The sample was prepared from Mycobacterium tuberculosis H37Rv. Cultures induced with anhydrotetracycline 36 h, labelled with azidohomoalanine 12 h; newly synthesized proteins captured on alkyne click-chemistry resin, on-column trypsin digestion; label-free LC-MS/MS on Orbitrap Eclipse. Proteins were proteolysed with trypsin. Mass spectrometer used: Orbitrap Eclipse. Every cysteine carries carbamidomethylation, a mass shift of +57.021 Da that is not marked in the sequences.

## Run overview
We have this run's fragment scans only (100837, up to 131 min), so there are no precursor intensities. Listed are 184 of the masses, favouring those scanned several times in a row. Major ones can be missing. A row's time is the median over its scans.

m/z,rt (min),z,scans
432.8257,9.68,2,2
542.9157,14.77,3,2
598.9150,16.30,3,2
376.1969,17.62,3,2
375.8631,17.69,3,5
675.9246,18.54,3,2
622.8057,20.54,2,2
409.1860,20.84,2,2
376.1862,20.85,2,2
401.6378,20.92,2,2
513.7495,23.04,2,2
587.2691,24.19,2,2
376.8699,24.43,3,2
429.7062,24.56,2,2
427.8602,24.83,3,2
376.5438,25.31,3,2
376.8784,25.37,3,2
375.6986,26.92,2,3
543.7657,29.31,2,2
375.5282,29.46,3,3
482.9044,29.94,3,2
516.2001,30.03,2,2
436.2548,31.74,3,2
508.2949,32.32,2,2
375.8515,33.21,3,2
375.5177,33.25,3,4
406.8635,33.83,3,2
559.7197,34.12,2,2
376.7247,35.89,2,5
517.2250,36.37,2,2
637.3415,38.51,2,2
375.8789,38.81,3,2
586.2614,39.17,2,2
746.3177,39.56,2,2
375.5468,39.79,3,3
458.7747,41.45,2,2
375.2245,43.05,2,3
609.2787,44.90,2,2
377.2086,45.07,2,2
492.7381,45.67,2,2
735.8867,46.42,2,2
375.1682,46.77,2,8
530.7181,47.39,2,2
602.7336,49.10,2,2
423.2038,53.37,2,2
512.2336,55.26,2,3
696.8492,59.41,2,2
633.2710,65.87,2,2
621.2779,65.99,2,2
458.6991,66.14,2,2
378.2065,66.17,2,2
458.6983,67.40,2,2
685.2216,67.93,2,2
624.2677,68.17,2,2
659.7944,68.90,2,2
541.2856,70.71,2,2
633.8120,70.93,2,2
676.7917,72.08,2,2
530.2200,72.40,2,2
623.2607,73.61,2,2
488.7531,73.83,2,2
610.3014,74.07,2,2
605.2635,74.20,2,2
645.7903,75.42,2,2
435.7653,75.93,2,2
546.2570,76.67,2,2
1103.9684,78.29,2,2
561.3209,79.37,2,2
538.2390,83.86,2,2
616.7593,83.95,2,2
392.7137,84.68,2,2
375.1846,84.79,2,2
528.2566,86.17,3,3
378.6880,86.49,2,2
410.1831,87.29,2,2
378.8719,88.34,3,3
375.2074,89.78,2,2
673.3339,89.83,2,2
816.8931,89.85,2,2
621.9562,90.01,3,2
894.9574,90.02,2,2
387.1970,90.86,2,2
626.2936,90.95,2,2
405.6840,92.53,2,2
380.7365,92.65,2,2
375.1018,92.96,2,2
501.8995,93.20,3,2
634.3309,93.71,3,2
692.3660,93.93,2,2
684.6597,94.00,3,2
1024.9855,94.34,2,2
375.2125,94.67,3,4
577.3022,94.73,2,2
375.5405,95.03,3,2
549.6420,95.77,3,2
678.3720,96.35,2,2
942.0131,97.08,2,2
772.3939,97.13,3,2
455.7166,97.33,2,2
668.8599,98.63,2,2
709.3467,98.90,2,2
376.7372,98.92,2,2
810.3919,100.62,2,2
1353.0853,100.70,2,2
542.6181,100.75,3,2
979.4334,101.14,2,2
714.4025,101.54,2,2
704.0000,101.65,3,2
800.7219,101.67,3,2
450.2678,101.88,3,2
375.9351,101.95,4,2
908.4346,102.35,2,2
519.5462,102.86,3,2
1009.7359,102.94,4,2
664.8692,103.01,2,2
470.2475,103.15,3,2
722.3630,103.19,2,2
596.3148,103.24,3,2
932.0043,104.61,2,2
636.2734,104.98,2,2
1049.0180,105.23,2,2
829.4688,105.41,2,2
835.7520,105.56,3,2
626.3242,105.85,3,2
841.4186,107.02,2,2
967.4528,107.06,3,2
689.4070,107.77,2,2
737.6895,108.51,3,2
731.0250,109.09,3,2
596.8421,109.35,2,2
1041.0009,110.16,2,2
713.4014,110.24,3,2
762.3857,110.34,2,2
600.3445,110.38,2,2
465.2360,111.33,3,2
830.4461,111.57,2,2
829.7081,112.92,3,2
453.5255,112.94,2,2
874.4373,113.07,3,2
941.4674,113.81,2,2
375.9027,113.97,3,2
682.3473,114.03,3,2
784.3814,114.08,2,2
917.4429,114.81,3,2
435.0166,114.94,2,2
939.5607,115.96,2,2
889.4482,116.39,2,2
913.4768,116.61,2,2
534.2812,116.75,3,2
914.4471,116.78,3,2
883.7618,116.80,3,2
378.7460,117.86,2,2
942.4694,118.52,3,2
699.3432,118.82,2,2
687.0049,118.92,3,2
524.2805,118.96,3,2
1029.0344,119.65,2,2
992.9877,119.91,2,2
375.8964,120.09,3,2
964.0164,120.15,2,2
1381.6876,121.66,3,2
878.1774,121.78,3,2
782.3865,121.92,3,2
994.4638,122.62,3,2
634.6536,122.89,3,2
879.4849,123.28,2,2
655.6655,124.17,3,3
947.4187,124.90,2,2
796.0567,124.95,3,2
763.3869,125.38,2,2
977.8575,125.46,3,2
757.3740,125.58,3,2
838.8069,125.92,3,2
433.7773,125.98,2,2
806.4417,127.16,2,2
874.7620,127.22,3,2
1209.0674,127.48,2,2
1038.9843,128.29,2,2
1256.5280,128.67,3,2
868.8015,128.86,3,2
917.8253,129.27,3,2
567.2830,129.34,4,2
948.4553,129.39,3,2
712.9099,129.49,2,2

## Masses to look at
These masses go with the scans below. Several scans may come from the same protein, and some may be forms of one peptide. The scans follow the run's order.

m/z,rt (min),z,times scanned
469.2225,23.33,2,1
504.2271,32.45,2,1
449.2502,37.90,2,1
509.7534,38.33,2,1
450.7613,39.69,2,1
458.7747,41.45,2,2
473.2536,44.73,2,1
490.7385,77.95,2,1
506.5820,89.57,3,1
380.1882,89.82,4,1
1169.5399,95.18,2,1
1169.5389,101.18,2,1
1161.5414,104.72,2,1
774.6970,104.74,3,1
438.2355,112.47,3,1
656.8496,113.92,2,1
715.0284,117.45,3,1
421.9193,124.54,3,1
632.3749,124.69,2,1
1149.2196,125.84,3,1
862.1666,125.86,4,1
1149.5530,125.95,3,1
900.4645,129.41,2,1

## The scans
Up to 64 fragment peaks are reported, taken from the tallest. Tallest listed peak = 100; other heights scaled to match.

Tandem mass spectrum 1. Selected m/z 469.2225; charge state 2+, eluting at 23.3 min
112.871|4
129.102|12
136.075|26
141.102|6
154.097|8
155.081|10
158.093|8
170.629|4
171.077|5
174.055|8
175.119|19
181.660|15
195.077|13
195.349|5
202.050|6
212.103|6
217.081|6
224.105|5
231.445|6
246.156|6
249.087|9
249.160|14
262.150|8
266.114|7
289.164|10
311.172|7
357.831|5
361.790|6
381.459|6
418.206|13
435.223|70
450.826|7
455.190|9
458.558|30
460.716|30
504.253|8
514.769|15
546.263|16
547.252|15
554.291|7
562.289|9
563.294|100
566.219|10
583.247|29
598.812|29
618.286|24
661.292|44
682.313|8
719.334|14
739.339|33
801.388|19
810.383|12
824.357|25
Fragment matches: y1 (175.119); y2 (246.156); y5 (546.263); y6 (661.292); y7 (824.357); y1-NH3 (158.093); a2 (249.160); immonium Y (136.075)
Candidates, best first:
1. IYDNGEAR (prob. 90%)

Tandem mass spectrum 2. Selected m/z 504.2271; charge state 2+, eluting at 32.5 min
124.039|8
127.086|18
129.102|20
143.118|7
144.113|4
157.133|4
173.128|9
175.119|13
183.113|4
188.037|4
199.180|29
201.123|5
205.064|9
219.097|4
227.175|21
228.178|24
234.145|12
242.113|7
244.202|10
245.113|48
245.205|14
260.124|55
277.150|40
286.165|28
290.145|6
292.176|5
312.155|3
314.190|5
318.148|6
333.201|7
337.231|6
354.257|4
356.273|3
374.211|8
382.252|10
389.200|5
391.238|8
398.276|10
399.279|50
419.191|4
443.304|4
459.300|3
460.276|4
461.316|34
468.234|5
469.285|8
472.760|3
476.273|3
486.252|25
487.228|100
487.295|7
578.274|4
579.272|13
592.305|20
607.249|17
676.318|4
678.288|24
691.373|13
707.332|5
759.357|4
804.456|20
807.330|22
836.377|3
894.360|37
Fragment matches: y1 (175.119); y2 (290.145); y3 (419.191); y5 (607.249); y6 (678.288); y7 (807.330); y8 (894.360); b2 (201.123); b2-H2O (183.113); b3-H2O (312.155); a2 (173.128)
Candidates, best first:
1. ISEAGMEDR (prob. 99%)

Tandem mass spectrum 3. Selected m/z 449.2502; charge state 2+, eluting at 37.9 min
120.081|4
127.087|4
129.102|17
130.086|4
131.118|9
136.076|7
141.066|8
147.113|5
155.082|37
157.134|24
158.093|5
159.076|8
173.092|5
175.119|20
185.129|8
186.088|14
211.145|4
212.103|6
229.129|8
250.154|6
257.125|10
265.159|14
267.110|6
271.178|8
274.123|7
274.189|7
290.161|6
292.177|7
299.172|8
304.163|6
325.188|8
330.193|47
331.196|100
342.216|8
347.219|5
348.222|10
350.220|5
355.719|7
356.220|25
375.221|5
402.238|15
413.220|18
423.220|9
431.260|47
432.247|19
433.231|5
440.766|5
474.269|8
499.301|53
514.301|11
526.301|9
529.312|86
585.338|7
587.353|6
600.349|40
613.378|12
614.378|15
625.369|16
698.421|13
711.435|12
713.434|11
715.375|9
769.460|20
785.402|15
Fragment matches: none
Candidates, best first: not identified
Several fragments fit a peptide of similar m/z: GGALAPGTVR, charge 2, m/z 449.76; its peaks: y1 (175.119); b3 (186.088); y2 (274.189); b4 (299.172); y5 (529.312); y6 (600.349); y7 (713.434)

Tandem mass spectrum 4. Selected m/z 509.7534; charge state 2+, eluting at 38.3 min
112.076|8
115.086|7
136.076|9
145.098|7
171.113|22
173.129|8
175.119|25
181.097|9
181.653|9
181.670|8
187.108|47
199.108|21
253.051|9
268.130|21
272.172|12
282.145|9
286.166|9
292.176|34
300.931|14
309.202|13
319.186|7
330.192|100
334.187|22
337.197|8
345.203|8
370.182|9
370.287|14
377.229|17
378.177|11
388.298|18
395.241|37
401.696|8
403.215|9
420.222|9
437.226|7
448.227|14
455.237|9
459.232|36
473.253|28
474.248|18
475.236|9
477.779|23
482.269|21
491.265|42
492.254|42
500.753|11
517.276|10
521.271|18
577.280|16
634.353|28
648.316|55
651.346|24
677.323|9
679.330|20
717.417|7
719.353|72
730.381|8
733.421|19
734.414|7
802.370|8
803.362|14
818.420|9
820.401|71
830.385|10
Fragment matches: y1 (175.119); y4 (577.280); y5 (648.316); y6 (719.353); y7 (820.401); y8 2+ (459.232); b2 (199.108); y7-NH3 (803.362); y7-H2O 2+ (401.696); b2-H2O (181.097); b3-H2O (282.145); a2 (171.113); precursor-H2O 2+ (500.753)
Candidates, best first:
1. TPTAAECLR (prob. 99%)

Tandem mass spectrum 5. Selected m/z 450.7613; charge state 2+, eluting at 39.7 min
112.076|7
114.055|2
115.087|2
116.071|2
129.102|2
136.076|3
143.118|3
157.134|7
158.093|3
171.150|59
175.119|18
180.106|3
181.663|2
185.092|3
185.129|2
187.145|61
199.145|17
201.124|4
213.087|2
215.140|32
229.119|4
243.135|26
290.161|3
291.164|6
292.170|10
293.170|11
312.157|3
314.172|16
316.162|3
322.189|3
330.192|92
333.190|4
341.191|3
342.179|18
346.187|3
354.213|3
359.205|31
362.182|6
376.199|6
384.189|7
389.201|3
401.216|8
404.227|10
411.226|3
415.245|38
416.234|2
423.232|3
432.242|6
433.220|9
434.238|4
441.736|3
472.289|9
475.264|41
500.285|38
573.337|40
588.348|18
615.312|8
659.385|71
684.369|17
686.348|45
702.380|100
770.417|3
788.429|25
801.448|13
Fragment matches: y1 (175.119); y3 (359.205); y4 (472.289); y5 (573.337); y6 (702.380); y7 (801.448); b2 (199.145); y1-NH3 (158.093); y3-H2O (341.191); y3-NH3 (342.179); y6-H2O (684.369); b4-H2O (411.226); a2 (171.150)
Candidates, best first:
1. VVETIPSR (prob. 99%)
Probably co-isolated: IEAIAATGR, charge 2, m/z 451.26; its peaks: b2 (243.135); b3 (314.172); y3 (333.190); y4 (404.227); y5 (475.264); y6 (588.348); y7 (659.385); y8 (788.429)

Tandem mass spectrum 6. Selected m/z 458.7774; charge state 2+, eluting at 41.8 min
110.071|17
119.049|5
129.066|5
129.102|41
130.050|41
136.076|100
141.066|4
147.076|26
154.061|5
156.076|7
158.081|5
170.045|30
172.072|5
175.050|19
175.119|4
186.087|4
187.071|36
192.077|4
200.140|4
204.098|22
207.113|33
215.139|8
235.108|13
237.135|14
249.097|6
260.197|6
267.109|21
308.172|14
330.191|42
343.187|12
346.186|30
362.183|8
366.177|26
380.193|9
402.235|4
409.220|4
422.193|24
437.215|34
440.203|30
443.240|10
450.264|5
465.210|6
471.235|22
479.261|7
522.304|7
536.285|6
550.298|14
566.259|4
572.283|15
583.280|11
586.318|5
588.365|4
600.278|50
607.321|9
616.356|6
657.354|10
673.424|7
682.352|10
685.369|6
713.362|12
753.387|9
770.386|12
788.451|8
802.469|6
Fragment matches: y2 (260.197); y6 (588.365); y8 (788.451); b2 (200.140); b6 (586.318); b7 (657.354); precursor-NH3 2+ (450.264)
Candidates, best first:
1. KAESLGAKL (prob. 90%)
Probably co-isolated: YAVHEIGQ, charge 2, m/z 458.73; its peaks: y1 (147.076); y2 (204.098); b2 (235.108); b4 (471.235); y5 (583.280); b5 (600.278); y6 (682.352); b6 (713.362); y7 (753.387); b7 (770.386)

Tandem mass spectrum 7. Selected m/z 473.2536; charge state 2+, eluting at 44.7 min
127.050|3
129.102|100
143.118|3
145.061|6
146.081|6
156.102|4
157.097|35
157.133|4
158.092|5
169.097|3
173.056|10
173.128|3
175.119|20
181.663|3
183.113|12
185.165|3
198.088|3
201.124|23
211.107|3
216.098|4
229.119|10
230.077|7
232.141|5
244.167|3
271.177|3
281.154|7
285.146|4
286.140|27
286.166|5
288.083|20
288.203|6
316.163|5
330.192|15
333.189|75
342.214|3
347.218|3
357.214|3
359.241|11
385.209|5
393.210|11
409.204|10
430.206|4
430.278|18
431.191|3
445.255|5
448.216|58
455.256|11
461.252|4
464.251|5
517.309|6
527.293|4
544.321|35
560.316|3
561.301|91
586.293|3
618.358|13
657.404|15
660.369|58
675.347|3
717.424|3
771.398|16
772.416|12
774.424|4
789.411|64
Fragment matches: y1 (175.119); y2 (232.141); y3 (333.189); y4 (448.216); y5 (561.301); y5 2+ (281.154); y6 (660.369); y7 (789.411); b2 (157.097); b3 (286.140); b4 (385.209); y1-NH3 (158.092); y3-NH3 (316.163); y4-H2O (430.206); y4-NH3 (431.191); y4-NH3 2+ (216.098); a2 (129.102); a4 (357.214); precursor-H2O 2+ (464.251); internal-VE-CO (201.124); internal-VE-H2O (211.107); internal-VE (229.119)
Candidates, best first:
1. GVEVIDTGR (prob. 99%)
Probably co-isolated: DGDLNAAIR, charge 2, m/z 472.74; its peaks: b2 (173.056); b3 (288.083); y2 (288.203); y3 (359.241); y4 (430.278); y5 (544.321); y6 (657.404)

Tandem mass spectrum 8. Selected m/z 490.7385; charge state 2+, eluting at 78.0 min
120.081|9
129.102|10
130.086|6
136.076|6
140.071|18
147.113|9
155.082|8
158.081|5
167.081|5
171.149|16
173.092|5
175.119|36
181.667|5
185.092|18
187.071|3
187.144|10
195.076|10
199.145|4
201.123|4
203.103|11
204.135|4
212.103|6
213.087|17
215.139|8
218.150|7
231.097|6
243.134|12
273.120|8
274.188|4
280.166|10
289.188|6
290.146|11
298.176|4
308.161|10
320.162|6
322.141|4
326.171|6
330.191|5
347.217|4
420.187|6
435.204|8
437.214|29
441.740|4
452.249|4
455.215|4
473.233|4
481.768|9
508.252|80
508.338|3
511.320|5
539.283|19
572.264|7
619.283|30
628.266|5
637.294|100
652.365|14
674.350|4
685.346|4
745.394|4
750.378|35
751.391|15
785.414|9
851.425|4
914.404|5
Fragment matches: y1 (175.119); y2 (290.146); y3 (437.214); y4 (508.252); y5 (637.294); y6 (750.378); y7 (851.425); b2 (231.097); y2-NH3 (273.120); y3-NH3 (420.187); y5-H2O (619.283); b2-H2O (213.087); b3-H2O (326.171); b4-H2O (455.215); a2 (203.103); internal-TI-CO (187.144); internal-TI (215.139); internal-IE (243.134); immonium F (120.081)
Candidates, best first:
1. ETIEAFDR (prob. 99%)
Probably co-isolated: QTVLSYAAK, charge 2, m/z 490.77; its peaks: y1 (147.113); y2 (218.150); y3 (289.188); y4 (452.249); y5 (539.283); y6 (652.365)

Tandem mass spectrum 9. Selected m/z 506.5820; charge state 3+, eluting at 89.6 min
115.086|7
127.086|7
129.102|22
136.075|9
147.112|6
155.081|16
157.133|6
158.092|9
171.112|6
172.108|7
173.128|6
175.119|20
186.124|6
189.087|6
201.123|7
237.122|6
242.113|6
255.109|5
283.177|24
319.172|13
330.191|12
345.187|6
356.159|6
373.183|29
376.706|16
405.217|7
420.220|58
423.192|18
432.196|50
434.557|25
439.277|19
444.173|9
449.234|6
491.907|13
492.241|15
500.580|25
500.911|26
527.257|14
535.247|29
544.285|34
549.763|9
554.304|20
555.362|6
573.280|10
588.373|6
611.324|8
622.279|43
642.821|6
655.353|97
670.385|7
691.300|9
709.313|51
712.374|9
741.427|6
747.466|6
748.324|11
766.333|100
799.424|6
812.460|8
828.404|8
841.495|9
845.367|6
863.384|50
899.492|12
Fragment matches: y1 (175.119); y3 (319.172); y4 (420.220); y5 (535.247); y6 (622.279); y7 (709.313); y8 (766.333); y9 (863.384); y9 2+ (432.196); y12 2+ (573.280); y13 3+ (434.557); b3 (373.183); b5 (527.257); b6 (655.353); b7 2+ (376.706); b8 2+ (405.217); b11 2+ (549.763); y1-NH3 (158.092); y7-H2O (691.300); y8-H2O (748.324); y9-H2O (845.367); y9-H2O 2+ (423.192); y13-NH3 2+ (642.821); b3-NH3 (356.159); a2 (189.087); a3 (345.187); precursor-H2O 3+ (500.580); precursor-NH3 3+ (500.911); internal-PG-CO (127.086); internal-PG (155.081); internal-GK (186.124); internal-PGS (242.113); internal-PGK (283.177); internal-RPGK (439.277); internal-PGSSD (444.173)
Candidates, best first:
1. TDRPGKPGSSDTSGR (prob. 99%)
Probably co-isolated: ISAADALPVR, charge 2, m/z 506.79; its peaks: b2 (201.123); y5 (555.362); y6 (670.385); y7 (741.427); y8 (812.460); y9 (899.492)

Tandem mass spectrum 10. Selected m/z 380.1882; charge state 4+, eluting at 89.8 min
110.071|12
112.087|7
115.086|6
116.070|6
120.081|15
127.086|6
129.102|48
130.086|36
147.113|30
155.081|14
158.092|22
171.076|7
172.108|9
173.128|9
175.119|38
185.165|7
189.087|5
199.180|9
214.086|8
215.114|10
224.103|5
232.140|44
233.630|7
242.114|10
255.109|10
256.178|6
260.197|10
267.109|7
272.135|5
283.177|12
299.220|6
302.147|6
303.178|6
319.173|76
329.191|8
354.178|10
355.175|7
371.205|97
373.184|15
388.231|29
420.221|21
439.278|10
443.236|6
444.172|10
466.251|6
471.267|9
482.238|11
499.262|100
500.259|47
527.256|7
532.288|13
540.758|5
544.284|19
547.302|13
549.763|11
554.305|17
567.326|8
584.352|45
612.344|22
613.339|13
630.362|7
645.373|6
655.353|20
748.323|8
The same neutral mass as scan 9, at another charge and at about the same time. The peaks in common include scan 9's b3, b5, b6, b11 2+, y1, y3 and y4.
Fragment matches: y1 (175.119); y2 (232.140); y3 (319.173); y4 (420.221); b3 (373.184); b5 (527.256); b6 (655.353); b11 2+ (549.763); y1-NH3 (158.092); y2-NH3 (215.114); y3-NH3 (302.147); y8-H2O (748.323); b3-H2O (355.175); b11-H2O 2+ (540.758); a2 (189.087); a5 (499.262); internal-PGS-H2O (224.103); internal-PGS (242.114); internal-PGK (283.177); internal-RPGK (439.278); internal-PGSSD (444.172); immonium R-NH3 (112.087)
Candidates, best first:
1. TDRPGKPGSSDTSGR (prob. 99%)

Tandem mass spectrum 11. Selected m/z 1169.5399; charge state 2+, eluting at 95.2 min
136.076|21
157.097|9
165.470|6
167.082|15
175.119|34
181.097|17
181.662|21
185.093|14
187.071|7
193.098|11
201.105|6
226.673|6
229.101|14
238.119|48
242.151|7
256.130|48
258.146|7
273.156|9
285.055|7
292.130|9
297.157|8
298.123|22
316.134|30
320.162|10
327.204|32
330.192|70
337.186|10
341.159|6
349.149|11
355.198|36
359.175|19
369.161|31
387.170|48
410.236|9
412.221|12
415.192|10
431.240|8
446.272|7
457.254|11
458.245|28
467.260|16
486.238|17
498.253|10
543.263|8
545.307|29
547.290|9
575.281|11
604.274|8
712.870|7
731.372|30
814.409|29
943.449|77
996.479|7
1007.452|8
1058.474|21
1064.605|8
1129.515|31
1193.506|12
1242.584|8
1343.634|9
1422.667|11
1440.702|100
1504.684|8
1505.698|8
Fragment matches: y1 (175.119); y4 (545.307); y6 (731.372); y8 (1007.452); y10 (1193.506); y13 (1504.684); b2 (229.101); b3 (316.134); b4 (387.170); b5 (486.238); b6 (543.263); y3-NH3 (415.192); y7-CH4SO (814.409); y8-CH4SO (943.449); y9-CH4SO (1058.474); y10-CH4SO (1129.515); y13-CH4SO (1440.702); b3-H2O (298.123); b4-H2O (369.161); a2 (201.105); a4 (359.175); a5 (458.245); internal-PSA-H2O (238.119); internal-PSA (256.130); internal-SAV (258.146); internal-VGY (320.162); internal-PSAV (355.198); internal-PSAVG (412.221); internal-PSAVGY (575.281); immonium Y (136.076); y13 13C (1505.698)
Candidates, best first:
1. MPSAVGYQPTLADEM[+15.9949]GELQER (prob. 99%)

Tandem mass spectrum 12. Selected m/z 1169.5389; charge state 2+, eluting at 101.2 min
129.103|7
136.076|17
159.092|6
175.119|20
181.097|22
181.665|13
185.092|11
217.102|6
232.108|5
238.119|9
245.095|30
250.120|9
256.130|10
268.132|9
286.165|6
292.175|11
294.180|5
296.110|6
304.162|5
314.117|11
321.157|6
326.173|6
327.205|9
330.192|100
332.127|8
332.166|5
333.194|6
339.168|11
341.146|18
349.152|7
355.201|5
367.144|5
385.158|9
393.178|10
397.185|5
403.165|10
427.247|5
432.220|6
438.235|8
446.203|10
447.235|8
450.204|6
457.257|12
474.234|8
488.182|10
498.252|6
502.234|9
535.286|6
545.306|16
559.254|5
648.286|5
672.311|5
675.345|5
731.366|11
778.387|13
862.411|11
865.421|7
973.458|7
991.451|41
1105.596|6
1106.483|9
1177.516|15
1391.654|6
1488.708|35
The same precursor as scan 11, but 6 min later. A modification may sit on another residue here, which would move the fragments between the two sites. Recurring here: that scan's y1, y4 and y6.
Fragment matches: y1 (175.119); y2 (304.162); y3 (432.220); y4 (545.306); y6 (731.366); y7 (862.411); y8 (991.451); y9 (1106.483); y10 (1177.516); y12 (1391.654); y13 (1488.708); b2 (245.095); b3 (332.127); b4 (403.165); b5 (502.234); b6 (559.254); b2-CH4SO (181.097); b3-CH4SO (268.132); b3-H2O (314.117); b4-CH4SO (339.168); b4-H2O (385.158); b5-CH4SO (438.235); a2 (217.102); internal-PSA-H2O (238.119); internal-PSA (256.130); internal-GYQ (349.152); internal-PSAV (355.201); internal-GYQP (446.203); immonium Y (136.076)
Candidates, best first:
1. M[+15.9949]PSAVGYQPTLADEMGELQER (prob. 99%)

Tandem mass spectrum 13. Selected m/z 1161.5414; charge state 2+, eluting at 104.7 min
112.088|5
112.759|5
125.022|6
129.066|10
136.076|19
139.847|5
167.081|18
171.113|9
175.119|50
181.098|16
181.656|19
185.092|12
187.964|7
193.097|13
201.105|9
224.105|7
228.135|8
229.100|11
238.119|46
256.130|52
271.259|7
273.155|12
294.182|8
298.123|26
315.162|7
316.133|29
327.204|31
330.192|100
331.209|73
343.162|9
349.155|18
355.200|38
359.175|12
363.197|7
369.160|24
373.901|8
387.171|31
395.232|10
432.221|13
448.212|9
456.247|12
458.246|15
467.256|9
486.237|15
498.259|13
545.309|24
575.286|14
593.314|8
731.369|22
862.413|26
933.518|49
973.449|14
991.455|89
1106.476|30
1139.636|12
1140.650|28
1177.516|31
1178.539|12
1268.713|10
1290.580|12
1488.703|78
Compared with scan 12, the neutral mass is about 15.99 Da lighter. Shared peaks include that scan's y3, y4, y6, y7, y8, y9, y10 and y13. Shifted by that mass: scan 12's b2 to 229.100, b3 to 316.133, b4 to 387.171, b5 to 486.237.
Fragment matches: y1 (175.119); y3 (432.221); y4 (545.309); y6 (731.369); y7 (862.413); y8 (991.455); y9 (1106.476); y10 (1177.516); y13 (1488.703); b2 (229.100); b3 (316.133); b4 (387.171); b5 (486.237); y8-H2O (973.449); b3-H2O (298.123); b4-H2O (369.160); a2 (201.105); a4 (359.175); a5 (458.246); internal-PS-H2O (167.081); internal-AV (171.113); internal-PS (185.092); internal-AVG (228.135); internal-PSA-H2O (238.119); internal-PSA (256.130); internal-PSAV (355.200); internal-PTLAD (498.259); internal-PSAVGY (575.286); immonium R-NH3 (112.088); immonium Y (136.076)
Candidates, best first:
1. MPSAVGYQPTLADEMGELQER (prob. 99%)

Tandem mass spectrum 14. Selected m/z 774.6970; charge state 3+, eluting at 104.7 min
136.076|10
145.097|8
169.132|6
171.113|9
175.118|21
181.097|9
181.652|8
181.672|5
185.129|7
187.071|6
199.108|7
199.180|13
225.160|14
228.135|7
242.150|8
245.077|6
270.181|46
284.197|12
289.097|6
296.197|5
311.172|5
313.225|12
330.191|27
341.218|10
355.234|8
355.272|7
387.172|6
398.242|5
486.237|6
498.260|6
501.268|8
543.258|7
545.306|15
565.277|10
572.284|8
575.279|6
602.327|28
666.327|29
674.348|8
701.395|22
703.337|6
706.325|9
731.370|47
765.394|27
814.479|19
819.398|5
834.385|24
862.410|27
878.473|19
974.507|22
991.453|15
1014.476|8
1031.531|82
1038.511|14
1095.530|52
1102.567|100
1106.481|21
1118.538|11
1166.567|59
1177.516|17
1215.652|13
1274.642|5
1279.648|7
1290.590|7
The same neutral mass as scan 13, in a different charge state and at about the same time. Shared peaks include scan 13's b5, y1, y4, y6, y7, y8, y9 and y10.
Fragment matches: y1 (175.118); y4 (545.306); y5 (674.348); y6 (731.370); y7 (862.410); y8 (991.453); y9 (1106.481); y10 (1177.516); y11 (1290.590); b4 (387.172); b5 (486.237); b6 (543.258); b7 (706.325); b8 (834.385); b10-H2O (1014.476); internal-AVG (228.135); internal-PTLAD (498.260); internal-PSAVGY (575.279); immonium Y (136.076)
Candidates, best first:
1. MPSAVGYQPTLADEMGELQER (prob. 99%)

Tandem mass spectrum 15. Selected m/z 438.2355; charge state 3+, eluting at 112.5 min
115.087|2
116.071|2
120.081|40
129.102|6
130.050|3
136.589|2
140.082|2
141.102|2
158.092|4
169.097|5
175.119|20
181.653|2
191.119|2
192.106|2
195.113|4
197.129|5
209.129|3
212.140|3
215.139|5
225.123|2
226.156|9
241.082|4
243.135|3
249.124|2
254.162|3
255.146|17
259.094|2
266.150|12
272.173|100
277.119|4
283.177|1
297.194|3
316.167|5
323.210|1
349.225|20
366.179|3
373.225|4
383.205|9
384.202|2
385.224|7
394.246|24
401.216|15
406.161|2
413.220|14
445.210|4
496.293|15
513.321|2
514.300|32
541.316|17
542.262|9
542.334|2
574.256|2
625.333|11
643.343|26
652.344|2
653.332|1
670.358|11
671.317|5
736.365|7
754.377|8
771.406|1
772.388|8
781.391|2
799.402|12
Fragment matches: y1 (175.119); y2 (272.173); y2 2+ (136.589); y3 (401.216); y4 (514.300); y5 (643.343); y6 (772.388); b2 (226.156); b3 (323.210); b4 (394.246); b5 (541.316); b6 (670.358); b7 (799.402); y1-NH3 (158.092); y2-H2O (254.162); y2-NH3 (255.146); y3-H2O (383.205); y3-H2O 2+ (192.106); y4-H2O (496.293); y5-H2O (625.333); y6-H2O (754.377); b2-NH3 (209.129); b6-H2O (652.344); b6-NH3 (653.332); b7-H2O (781.391); a5 (513.321); a7 (771.406); internal-PA-CO (141.102); internal-PA (169.097); internal-PP (195.113); internal-EL-CO (215.139); internal-EL-H2O (225.123); internal-EE-H2O (241.082); internal-EL (243.135); internal-FE-CO (249.124); internal-EE (259.094); internal-PPA (266.150); internal-FE (277.119); internal-PAF (316.167); internal-FEE (406.161); internal-PPAF (413.220); internal-PAFE (445.210); internal-PPAFE (542.262); internal-PAFEE (574.256); immonium F (120.081)
Candidates, best first:
1. KPPAFEELEPR (prob. 99%)

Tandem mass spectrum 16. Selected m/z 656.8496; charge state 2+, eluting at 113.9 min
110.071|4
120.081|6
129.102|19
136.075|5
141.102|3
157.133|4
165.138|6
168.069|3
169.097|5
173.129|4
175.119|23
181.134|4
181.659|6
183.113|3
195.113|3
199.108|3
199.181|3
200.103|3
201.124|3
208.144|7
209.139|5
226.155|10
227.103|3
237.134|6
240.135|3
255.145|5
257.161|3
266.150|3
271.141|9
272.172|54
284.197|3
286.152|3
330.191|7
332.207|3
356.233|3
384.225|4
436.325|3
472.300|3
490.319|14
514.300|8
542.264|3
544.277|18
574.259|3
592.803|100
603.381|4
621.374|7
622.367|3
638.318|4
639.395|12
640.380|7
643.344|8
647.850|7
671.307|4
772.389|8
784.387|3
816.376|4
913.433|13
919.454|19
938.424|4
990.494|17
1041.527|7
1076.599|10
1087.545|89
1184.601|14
The same neutral mass as scan 15, at another charge. Recurring here: scan 15's b2, y1, y2, y4, y5 and y6.
Fragment matches: y1 (175.119); y2 (272.172); y4 (514.300); y5 (643.344); y6 (772.389); y7 (919.454); y8 (990.494); y9 (1087.545); y9 2+ (544.277); y10 (1184.601); y10 2+ (592.803); b2 (226.155); b9 (1041.527); y2-NH3 (255.145); b2-H2O (208.144); precursor-H2O 2+ (647.850); internal-PA-CO (141.102); internal-PA (169.097); internal-PP (195.113); internal-EP-CO (199.108); internal-EP (227.103); internal-PPA (266.150); internal-PPAFE (542.264); internal-PPAFEE (671.307); immonium F (120.081)
Candidates, best first:
1. KPPAFEELEPR (prob. 99%)

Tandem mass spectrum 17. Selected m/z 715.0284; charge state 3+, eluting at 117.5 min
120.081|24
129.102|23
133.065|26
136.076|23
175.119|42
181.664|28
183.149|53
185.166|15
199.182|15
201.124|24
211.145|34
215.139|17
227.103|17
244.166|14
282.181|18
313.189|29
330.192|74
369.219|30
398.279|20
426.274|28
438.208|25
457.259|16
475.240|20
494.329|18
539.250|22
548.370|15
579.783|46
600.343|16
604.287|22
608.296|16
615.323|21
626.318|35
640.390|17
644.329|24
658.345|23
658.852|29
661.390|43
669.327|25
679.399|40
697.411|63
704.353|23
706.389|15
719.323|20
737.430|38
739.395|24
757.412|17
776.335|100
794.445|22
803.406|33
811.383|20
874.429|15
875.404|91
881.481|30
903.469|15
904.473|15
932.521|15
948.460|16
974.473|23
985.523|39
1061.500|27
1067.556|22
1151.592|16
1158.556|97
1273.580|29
Fragment matches: y1 (175.119); y3 (475.240); y4 (604.287); y5 (719.323); y6 (776.335); y7 (875.404); y7 2+ (438.208); y8 (974.473); y9 (1061.500); y10 (1158.556); y10 2+ (579.783); y11 (1273.580); b2 (211.145); b3 (282.181); b4 (369.219); b7 (644.329); b8 (757.412); b10 (985.523); b7-H2O (626.318); b8-H2O (739.395); b12-H2O (1151.592); a2 (183.149); internal-TI (215.139); immonium Y (136.076)
Candidates, best first:
1. PLASSSTILDPSVVGDEHYR (prob. 99%)

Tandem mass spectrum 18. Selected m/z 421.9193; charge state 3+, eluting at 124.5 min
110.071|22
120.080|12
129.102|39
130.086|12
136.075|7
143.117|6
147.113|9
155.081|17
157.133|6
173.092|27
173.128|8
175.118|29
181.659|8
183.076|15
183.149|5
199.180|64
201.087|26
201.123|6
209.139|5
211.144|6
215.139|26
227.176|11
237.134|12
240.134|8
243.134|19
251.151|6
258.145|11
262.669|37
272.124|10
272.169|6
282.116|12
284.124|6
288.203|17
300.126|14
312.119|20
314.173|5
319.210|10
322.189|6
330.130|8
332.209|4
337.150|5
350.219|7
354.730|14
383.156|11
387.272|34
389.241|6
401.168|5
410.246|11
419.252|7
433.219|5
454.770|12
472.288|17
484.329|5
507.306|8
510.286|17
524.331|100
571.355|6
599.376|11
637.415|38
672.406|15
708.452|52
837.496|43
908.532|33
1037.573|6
Fragment matches: y1 (175.118); y2 (288.203); y3 (387.272); y4 (524.331); y4 2+ (262.669); y5 (637.415); y5 2+ (319.210); y6 (708.452); y6 2+ (354.730); y7 (837.496); y7 2+ (419.252); y8 (908.532); y8 2+ (454.770); y9 (1037.573); b2 (227.176); y4-NH3 (507.306); y7-H2O 2+ (410.246); y9-H2O 2+ (510.286); a2 (199.180); internal-EA-CO (173.092); internal-EA-H2O (183.076); internal-EA (201.087); internal-HV-CO (209.139); internal-LE-CO (215.139); internal-HV (237.134); internal-LE (243.134); internal-IH (251.151); internal-AEA (272.124); internal-EAE-H2O (312.119); internal-LEA (314.173); internal-AIH (322.189); internal-EAE (330.130); internal-IHV (350.219); internal-EAEA (401.168); immonium H (110.071)
Candidates, best first:
1. LLEAEAIHVIR (prob. 99%)

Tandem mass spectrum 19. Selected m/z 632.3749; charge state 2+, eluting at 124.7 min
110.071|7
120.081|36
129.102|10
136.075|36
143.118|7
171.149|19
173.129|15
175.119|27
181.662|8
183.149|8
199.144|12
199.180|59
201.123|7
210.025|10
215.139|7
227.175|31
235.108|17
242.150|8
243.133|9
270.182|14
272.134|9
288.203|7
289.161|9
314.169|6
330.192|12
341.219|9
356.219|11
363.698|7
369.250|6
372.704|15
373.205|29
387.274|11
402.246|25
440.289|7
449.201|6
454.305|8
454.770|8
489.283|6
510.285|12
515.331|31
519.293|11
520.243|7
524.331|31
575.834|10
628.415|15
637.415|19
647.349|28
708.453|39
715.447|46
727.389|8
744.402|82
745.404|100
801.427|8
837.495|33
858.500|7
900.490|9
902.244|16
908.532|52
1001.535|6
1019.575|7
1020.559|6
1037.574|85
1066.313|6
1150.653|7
Same neutral mass as scan 18, at another charge and at about the same time. Recurring here: that scan's y3, y4, y5, y6, y7, y8, y8 2+ and y9.
Fragment matches: y1 (175.119); y2 (288.203); y3 (387.274); y4 (524.331); y5 (637.415); y6 (708.453); y7 (837.495); y8 (908.532); y8 2+ (454.770); y9 (1037.574); y9 2+ (519.293); y10 (1150.653); y10 2+ (575.834); b2 (227.175); b3 (356.219); y9-H2O 2+ (510.285); a2 (199.180); internal-LEA (314.169); immonium H (110.071)
Candidates, best first:
1. LLEAEAIHVIR (prob. 99%)
Probably co-isolated: VVAVALGYDFLPGTTVNR, charge 3, m/z 631.35; its peaks: b2 (199.144); b3 (270.182); y2 (289.161); b4 (369.250); b5 (440.289); y6 (647.349); y7 (744.402)

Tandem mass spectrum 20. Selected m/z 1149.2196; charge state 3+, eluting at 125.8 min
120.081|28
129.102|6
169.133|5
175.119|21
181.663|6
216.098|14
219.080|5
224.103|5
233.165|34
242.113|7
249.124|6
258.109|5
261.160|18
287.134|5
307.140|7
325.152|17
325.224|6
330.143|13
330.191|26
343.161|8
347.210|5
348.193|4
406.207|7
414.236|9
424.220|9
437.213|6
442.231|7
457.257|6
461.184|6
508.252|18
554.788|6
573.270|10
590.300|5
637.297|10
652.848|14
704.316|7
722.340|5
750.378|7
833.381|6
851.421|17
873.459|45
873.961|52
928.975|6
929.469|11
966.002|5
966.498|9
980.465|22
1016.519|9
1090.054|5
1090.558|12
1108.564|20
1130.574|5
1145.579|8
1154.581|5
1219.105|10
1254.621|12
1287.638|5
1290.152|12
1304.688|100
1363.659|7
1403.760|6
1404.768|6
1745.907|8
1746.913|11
Against scan 8, the neutral mass is about 2465.17 Da heavier. Shared peaks include scan 8's y1, y3, y4, y5, y6 and y7.
Fragment matches: y1 (175.119); y3 (437.213); y4 (508.252); y5 (637.297); y6 (750.378); y7 (851.421); y8 (980.465); y9 (1108.564); y9 2+ (554.788); y11 (1304.688); y11 2+ (652.848); y12 (1403.760); y16 (1745.907); y16 2+ (873.459); y18 2+ (966.002); y19 2+ (1016.519); y20 2+ (1090.054); b2 (261.160); b3 (348.193); b5 (590.300); y9-H2O (1090.558); y17-NH3 2+ (928.975); y21-NH3 2+ (1145.579); b5-NH3 (573.270); b6-NH3 (704.316); a2 (233.165); internal-SQ (216.098); internal-M[+15.9949]A (219.080); internal-PGS-H2O (224.103); internal-PGS (242.113); internal-FT (249.124); internal-EQ (258.109); internal-TGQ (287.134); internal-PVK (325.224); internal-SQN (330.143); internal-PGST (343.161); internal-PGSTV (442.231); internal-SQNM (461.184); immonium F (120.081); y16 2+ 13C (873.961); y17-NH3 2+ 13C (929.469); y18 2+ 13C (966.498); y12 13C (1404.768); y16 13C (1746.913)
Candidates, best first:
1. FLSQNMM[+15.9949]AAEQFTGQPGSTVPVKETIEAFDR (prob. 85%)
2. FLSQNM[+15.9949]MAAEQFTGQPGSTVPVKETIEAFDR (prob. 15%)

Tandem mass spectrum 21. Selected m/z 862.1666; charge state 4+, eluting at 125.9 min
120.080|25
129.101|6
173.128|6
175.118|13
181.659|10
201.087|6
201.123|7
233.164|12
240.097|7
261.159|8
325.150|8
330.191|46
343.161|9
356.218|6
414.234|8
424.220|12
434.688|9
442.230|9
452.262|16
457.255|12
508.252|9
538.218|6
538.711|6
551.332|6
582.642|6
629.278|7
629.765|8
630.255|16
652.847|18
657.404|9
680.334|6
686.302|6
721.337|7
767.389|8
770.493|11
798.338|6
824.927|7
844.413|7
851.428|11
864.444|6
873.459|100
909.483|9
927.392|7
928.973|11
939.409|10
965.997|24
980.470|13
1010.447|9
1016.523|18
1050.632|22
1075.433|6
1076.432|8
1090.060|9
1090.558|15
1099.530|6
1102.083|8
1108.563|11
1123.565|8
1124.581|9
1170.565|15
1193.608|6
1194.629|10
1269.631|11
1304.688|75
The same neutral mass as scan 20, in a different charge state and at about the same time. The peaks in common include that scan's y8, y9, y11, y11 2+, y16 2+, y18 2+, y19 2+ and y20 2+.
Fragment matches: y1 (175.118); y4 (508.252); y7 (851.428); y8 (980.470); y9 (1108.563); y11 (1304.688); y11 2+ (652.847); y15 2+ (824.927); y16 2+ (873.459); y16 3+ (582.642); y18 2+ (965.997); y19 2+ (1016.523); y20 2+ (1090.060); b2 (261.159); b6 (721.337); b8 (939.409); b9 (1010.447); y9-H2O (1090.558); y17-NH3 2+ (928.973); a2 (233.164); internal-LS-CO (173.128); internal-AE (201.087); internal-LS (201.123); internal-PGST (343.161); internal-PGSTV (442.230); immonium F (120.080)
Candidates, best first:
1. FLSQNMM[+15.9949]AAEQFTGQPGSTVPVKETIEAFDR (prob. 90%)
2. FLSQNM[+15.9949]MAAEQFTGQPGSTVPVKETIEAFDR (prob. 10%)

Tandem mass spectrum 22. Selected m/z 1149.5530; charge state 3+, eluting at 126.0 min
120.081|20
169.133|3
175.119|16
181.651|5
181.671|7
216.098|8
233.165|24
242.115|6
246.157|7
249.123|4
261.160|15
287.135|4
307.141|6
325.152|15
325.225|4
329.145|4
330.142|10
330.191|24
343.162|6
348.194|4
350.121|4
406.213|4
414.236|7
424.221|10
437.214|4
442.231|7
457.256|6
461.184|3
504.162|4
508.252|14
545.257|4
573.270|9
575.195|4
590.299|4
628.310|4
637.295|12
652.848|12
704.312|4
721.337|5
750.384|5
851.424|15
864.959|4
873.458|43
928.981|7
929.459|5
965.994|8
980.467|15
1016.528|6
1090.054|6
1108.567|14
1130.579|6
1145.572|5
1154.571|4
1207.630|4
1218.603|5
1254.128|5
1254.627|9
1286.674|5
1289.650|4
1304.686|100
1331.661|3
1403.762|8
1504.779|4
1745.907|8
Fragment matches: y1 (175.119); y3 (437.214); y4 (508.252); y5 (637.295); y6 (750.384); y7 (851.424); y8 (980.467); y9 (1108.567); y10 (1207.630); y11 (1304.686); y11 2+ (652.848); y12 (1403.762); y13 (1504.779); y16 (1745.907); y16 2+ (873.458); y18 2+ (965.994); y19 2+ (1016.528); y20 2+ (1090.054); y22 2+ (1218.603); y23 2+ (1254.128); y24 2+ (1289.650); b2 (261.160); b3 (348.194); b5 (590.299); b6 (721.337); y11-H2O (1286.674); y16-NH3 2+ (864.959); y17-NH3 2+ (928.981); y21-NH3 2+ (1145.572); b5-NH3 (573.270); b6-NH3 (704.312); a2 (233.165); internal-SQ (216.098); internal-PGS (242.115); internal-FT (249.123); internal-TGQ (287.135); internal-PVK (325.225); internal-AEQ (329.145); internal-SQN (330.142); internal-PGST (343.162); internal-MM[+15.9949]A (350.121); internal-PGSTV (442.231); internal-SQNM (461.184); immonium F (120.081); y23 2+ 13C (1254.627)
Candidates, best first:
1. FLSQNMM[+15.9949]AAEQFTGQPGSTVPVKETIEAFDR picked at isotope +1 (prob. 98%)

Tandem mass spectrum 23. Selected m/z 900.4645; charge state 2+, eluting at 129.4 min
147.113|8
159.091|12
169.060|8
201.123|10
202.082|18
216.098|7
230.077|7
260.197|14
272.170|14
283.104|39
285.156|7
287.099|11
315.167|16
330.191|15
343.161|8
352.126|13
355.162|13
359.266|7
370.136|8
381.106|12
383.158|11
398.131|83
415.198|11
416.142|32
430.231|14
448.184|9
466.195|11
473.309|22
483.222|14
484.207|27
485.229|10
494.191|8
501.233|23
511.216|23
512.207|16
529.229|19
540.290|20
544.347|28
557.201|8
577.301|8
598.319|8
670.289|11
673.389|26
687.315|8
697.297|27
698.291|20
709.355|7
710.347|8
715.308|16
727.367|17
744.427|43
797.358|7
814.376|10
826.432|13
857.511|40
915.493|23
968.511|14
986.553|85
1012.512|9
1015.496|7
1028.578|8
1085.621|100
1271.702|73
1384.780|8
Fragment matches: y1 (147.113); y2 (260.197); y3 (359.266); y4 (473.309); y5 (544.347); y6 (673.389); y7 (744.427); y8 (857.511); y9 (986.553); y10 (1085.621); y11 (1271.702); y12 (1384.780); b4 (416.142); b5 (529.229); b6 (715.308); b7 (814.376); b2-H2O (169.060); b3-H2O (283.104); b4-H2O (398.131); b5-H2O (511.216); b6-H2O (697.297); a5 (501.233); a6 (687.315); internal-ND (230.077); internal-ANV (285.156); internal-GND (287.099); internal-NDL (343.161); internal-DLW (415.198); immonium W (159.091)
Candidates, best first:
1. EGNDLWVELAEANVLK (prob. 99%)
Probably co-isolated: SNLIGMGVIPLQFPEGK, charge 2, m/z 900.49; its peaks: b2 (202.082); b3 (315.167); y4 (430.231); y5 (577.301); y8 (915.493); y9 (1028.578)

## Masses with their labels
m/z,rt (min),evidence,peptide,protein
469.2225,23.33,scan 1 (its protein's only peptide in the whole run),IYDNGEAR,Probable conserved transmembrane protein alanine and leucine rich (P72045) (rests on one peptide)
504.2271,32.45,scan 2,ISEAGMEDR,cysD
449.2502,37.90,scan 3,unknown,-
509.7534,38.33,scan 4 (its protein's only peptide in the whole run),TPTAAECLR,Glycosyltransferase involved in cell wall biogenesis (O06406) (rests on one peptide)
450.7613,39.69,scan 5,VVETIPSR,cysD
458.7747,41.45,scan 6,KAESLGAKL,atpD
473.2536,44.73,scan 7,GVEVIDTGR,atpD
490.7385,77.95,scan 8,ETIEAFDR,atpD
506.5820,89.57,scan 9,TDRPGKPGSSDTSGR,atpD
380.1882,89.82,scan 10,TDRPGKPGSSDTSGR,atpD
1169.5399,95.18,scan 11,MPSAVGYQPTLADEM[+15.9949]GELQER,atpD
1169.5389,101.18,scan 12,M[+15.9949]PSAVGYQPTLADEMGELQER,atpD
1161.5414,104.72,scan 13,MPSAVGYQPTLADEMGELQER,atpD
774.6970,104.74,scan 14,MPSAVGYQPTLADEMGELQER,atpD
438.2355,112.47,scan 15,KPPAFEELEPR,atpD
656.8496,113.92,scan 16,KPPAFEELEPR,atpD
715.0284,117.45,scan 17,PLASSSTILDPSVVGDEHYR,atpD
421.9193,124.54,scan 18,LLEAEAIHVIR,cysD
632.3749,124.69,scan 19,LLEAEAIHVIR,cysD
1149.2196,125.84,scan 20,FLSQNMM[+15.9949]AAEQFTGQPGSTVPVKETIEAFDR (site uncertain),atpD
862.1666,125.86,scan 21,FLSQNMM[+15.9949]AAEQFTGQPGSTVPVKETIEAFDR (site uncertain),atpD
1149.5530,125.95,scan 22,FLSQNMM[+15.9949]AAEQFTGQPGSTVPVKETIEAFDR picked at isotope +1,atpD
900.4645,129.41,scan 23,EGNDLWVELAEANVLK,atpD

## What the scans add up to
- Scans 2, 5, 18 and 19: 3 peptides of Sulfate adenylyltransferase subunit 2 (cysD, P9WIK1). These scans cover residues 21-31, 111-118 and 295-303 of its 309 residues.
- Scans 6, 7, 8, 9, 10, 11, 12, 13, 14, 15, 16, 17, 20, 21, 22 and 23: 9 peptides of ATP synthase subunit beta (atpD, P9WPU5). These scans cover residues 8-22, 87-95, 134-144, 207-222, 284-304, 359-378, 422-452 and 478-486 of its 486 residues.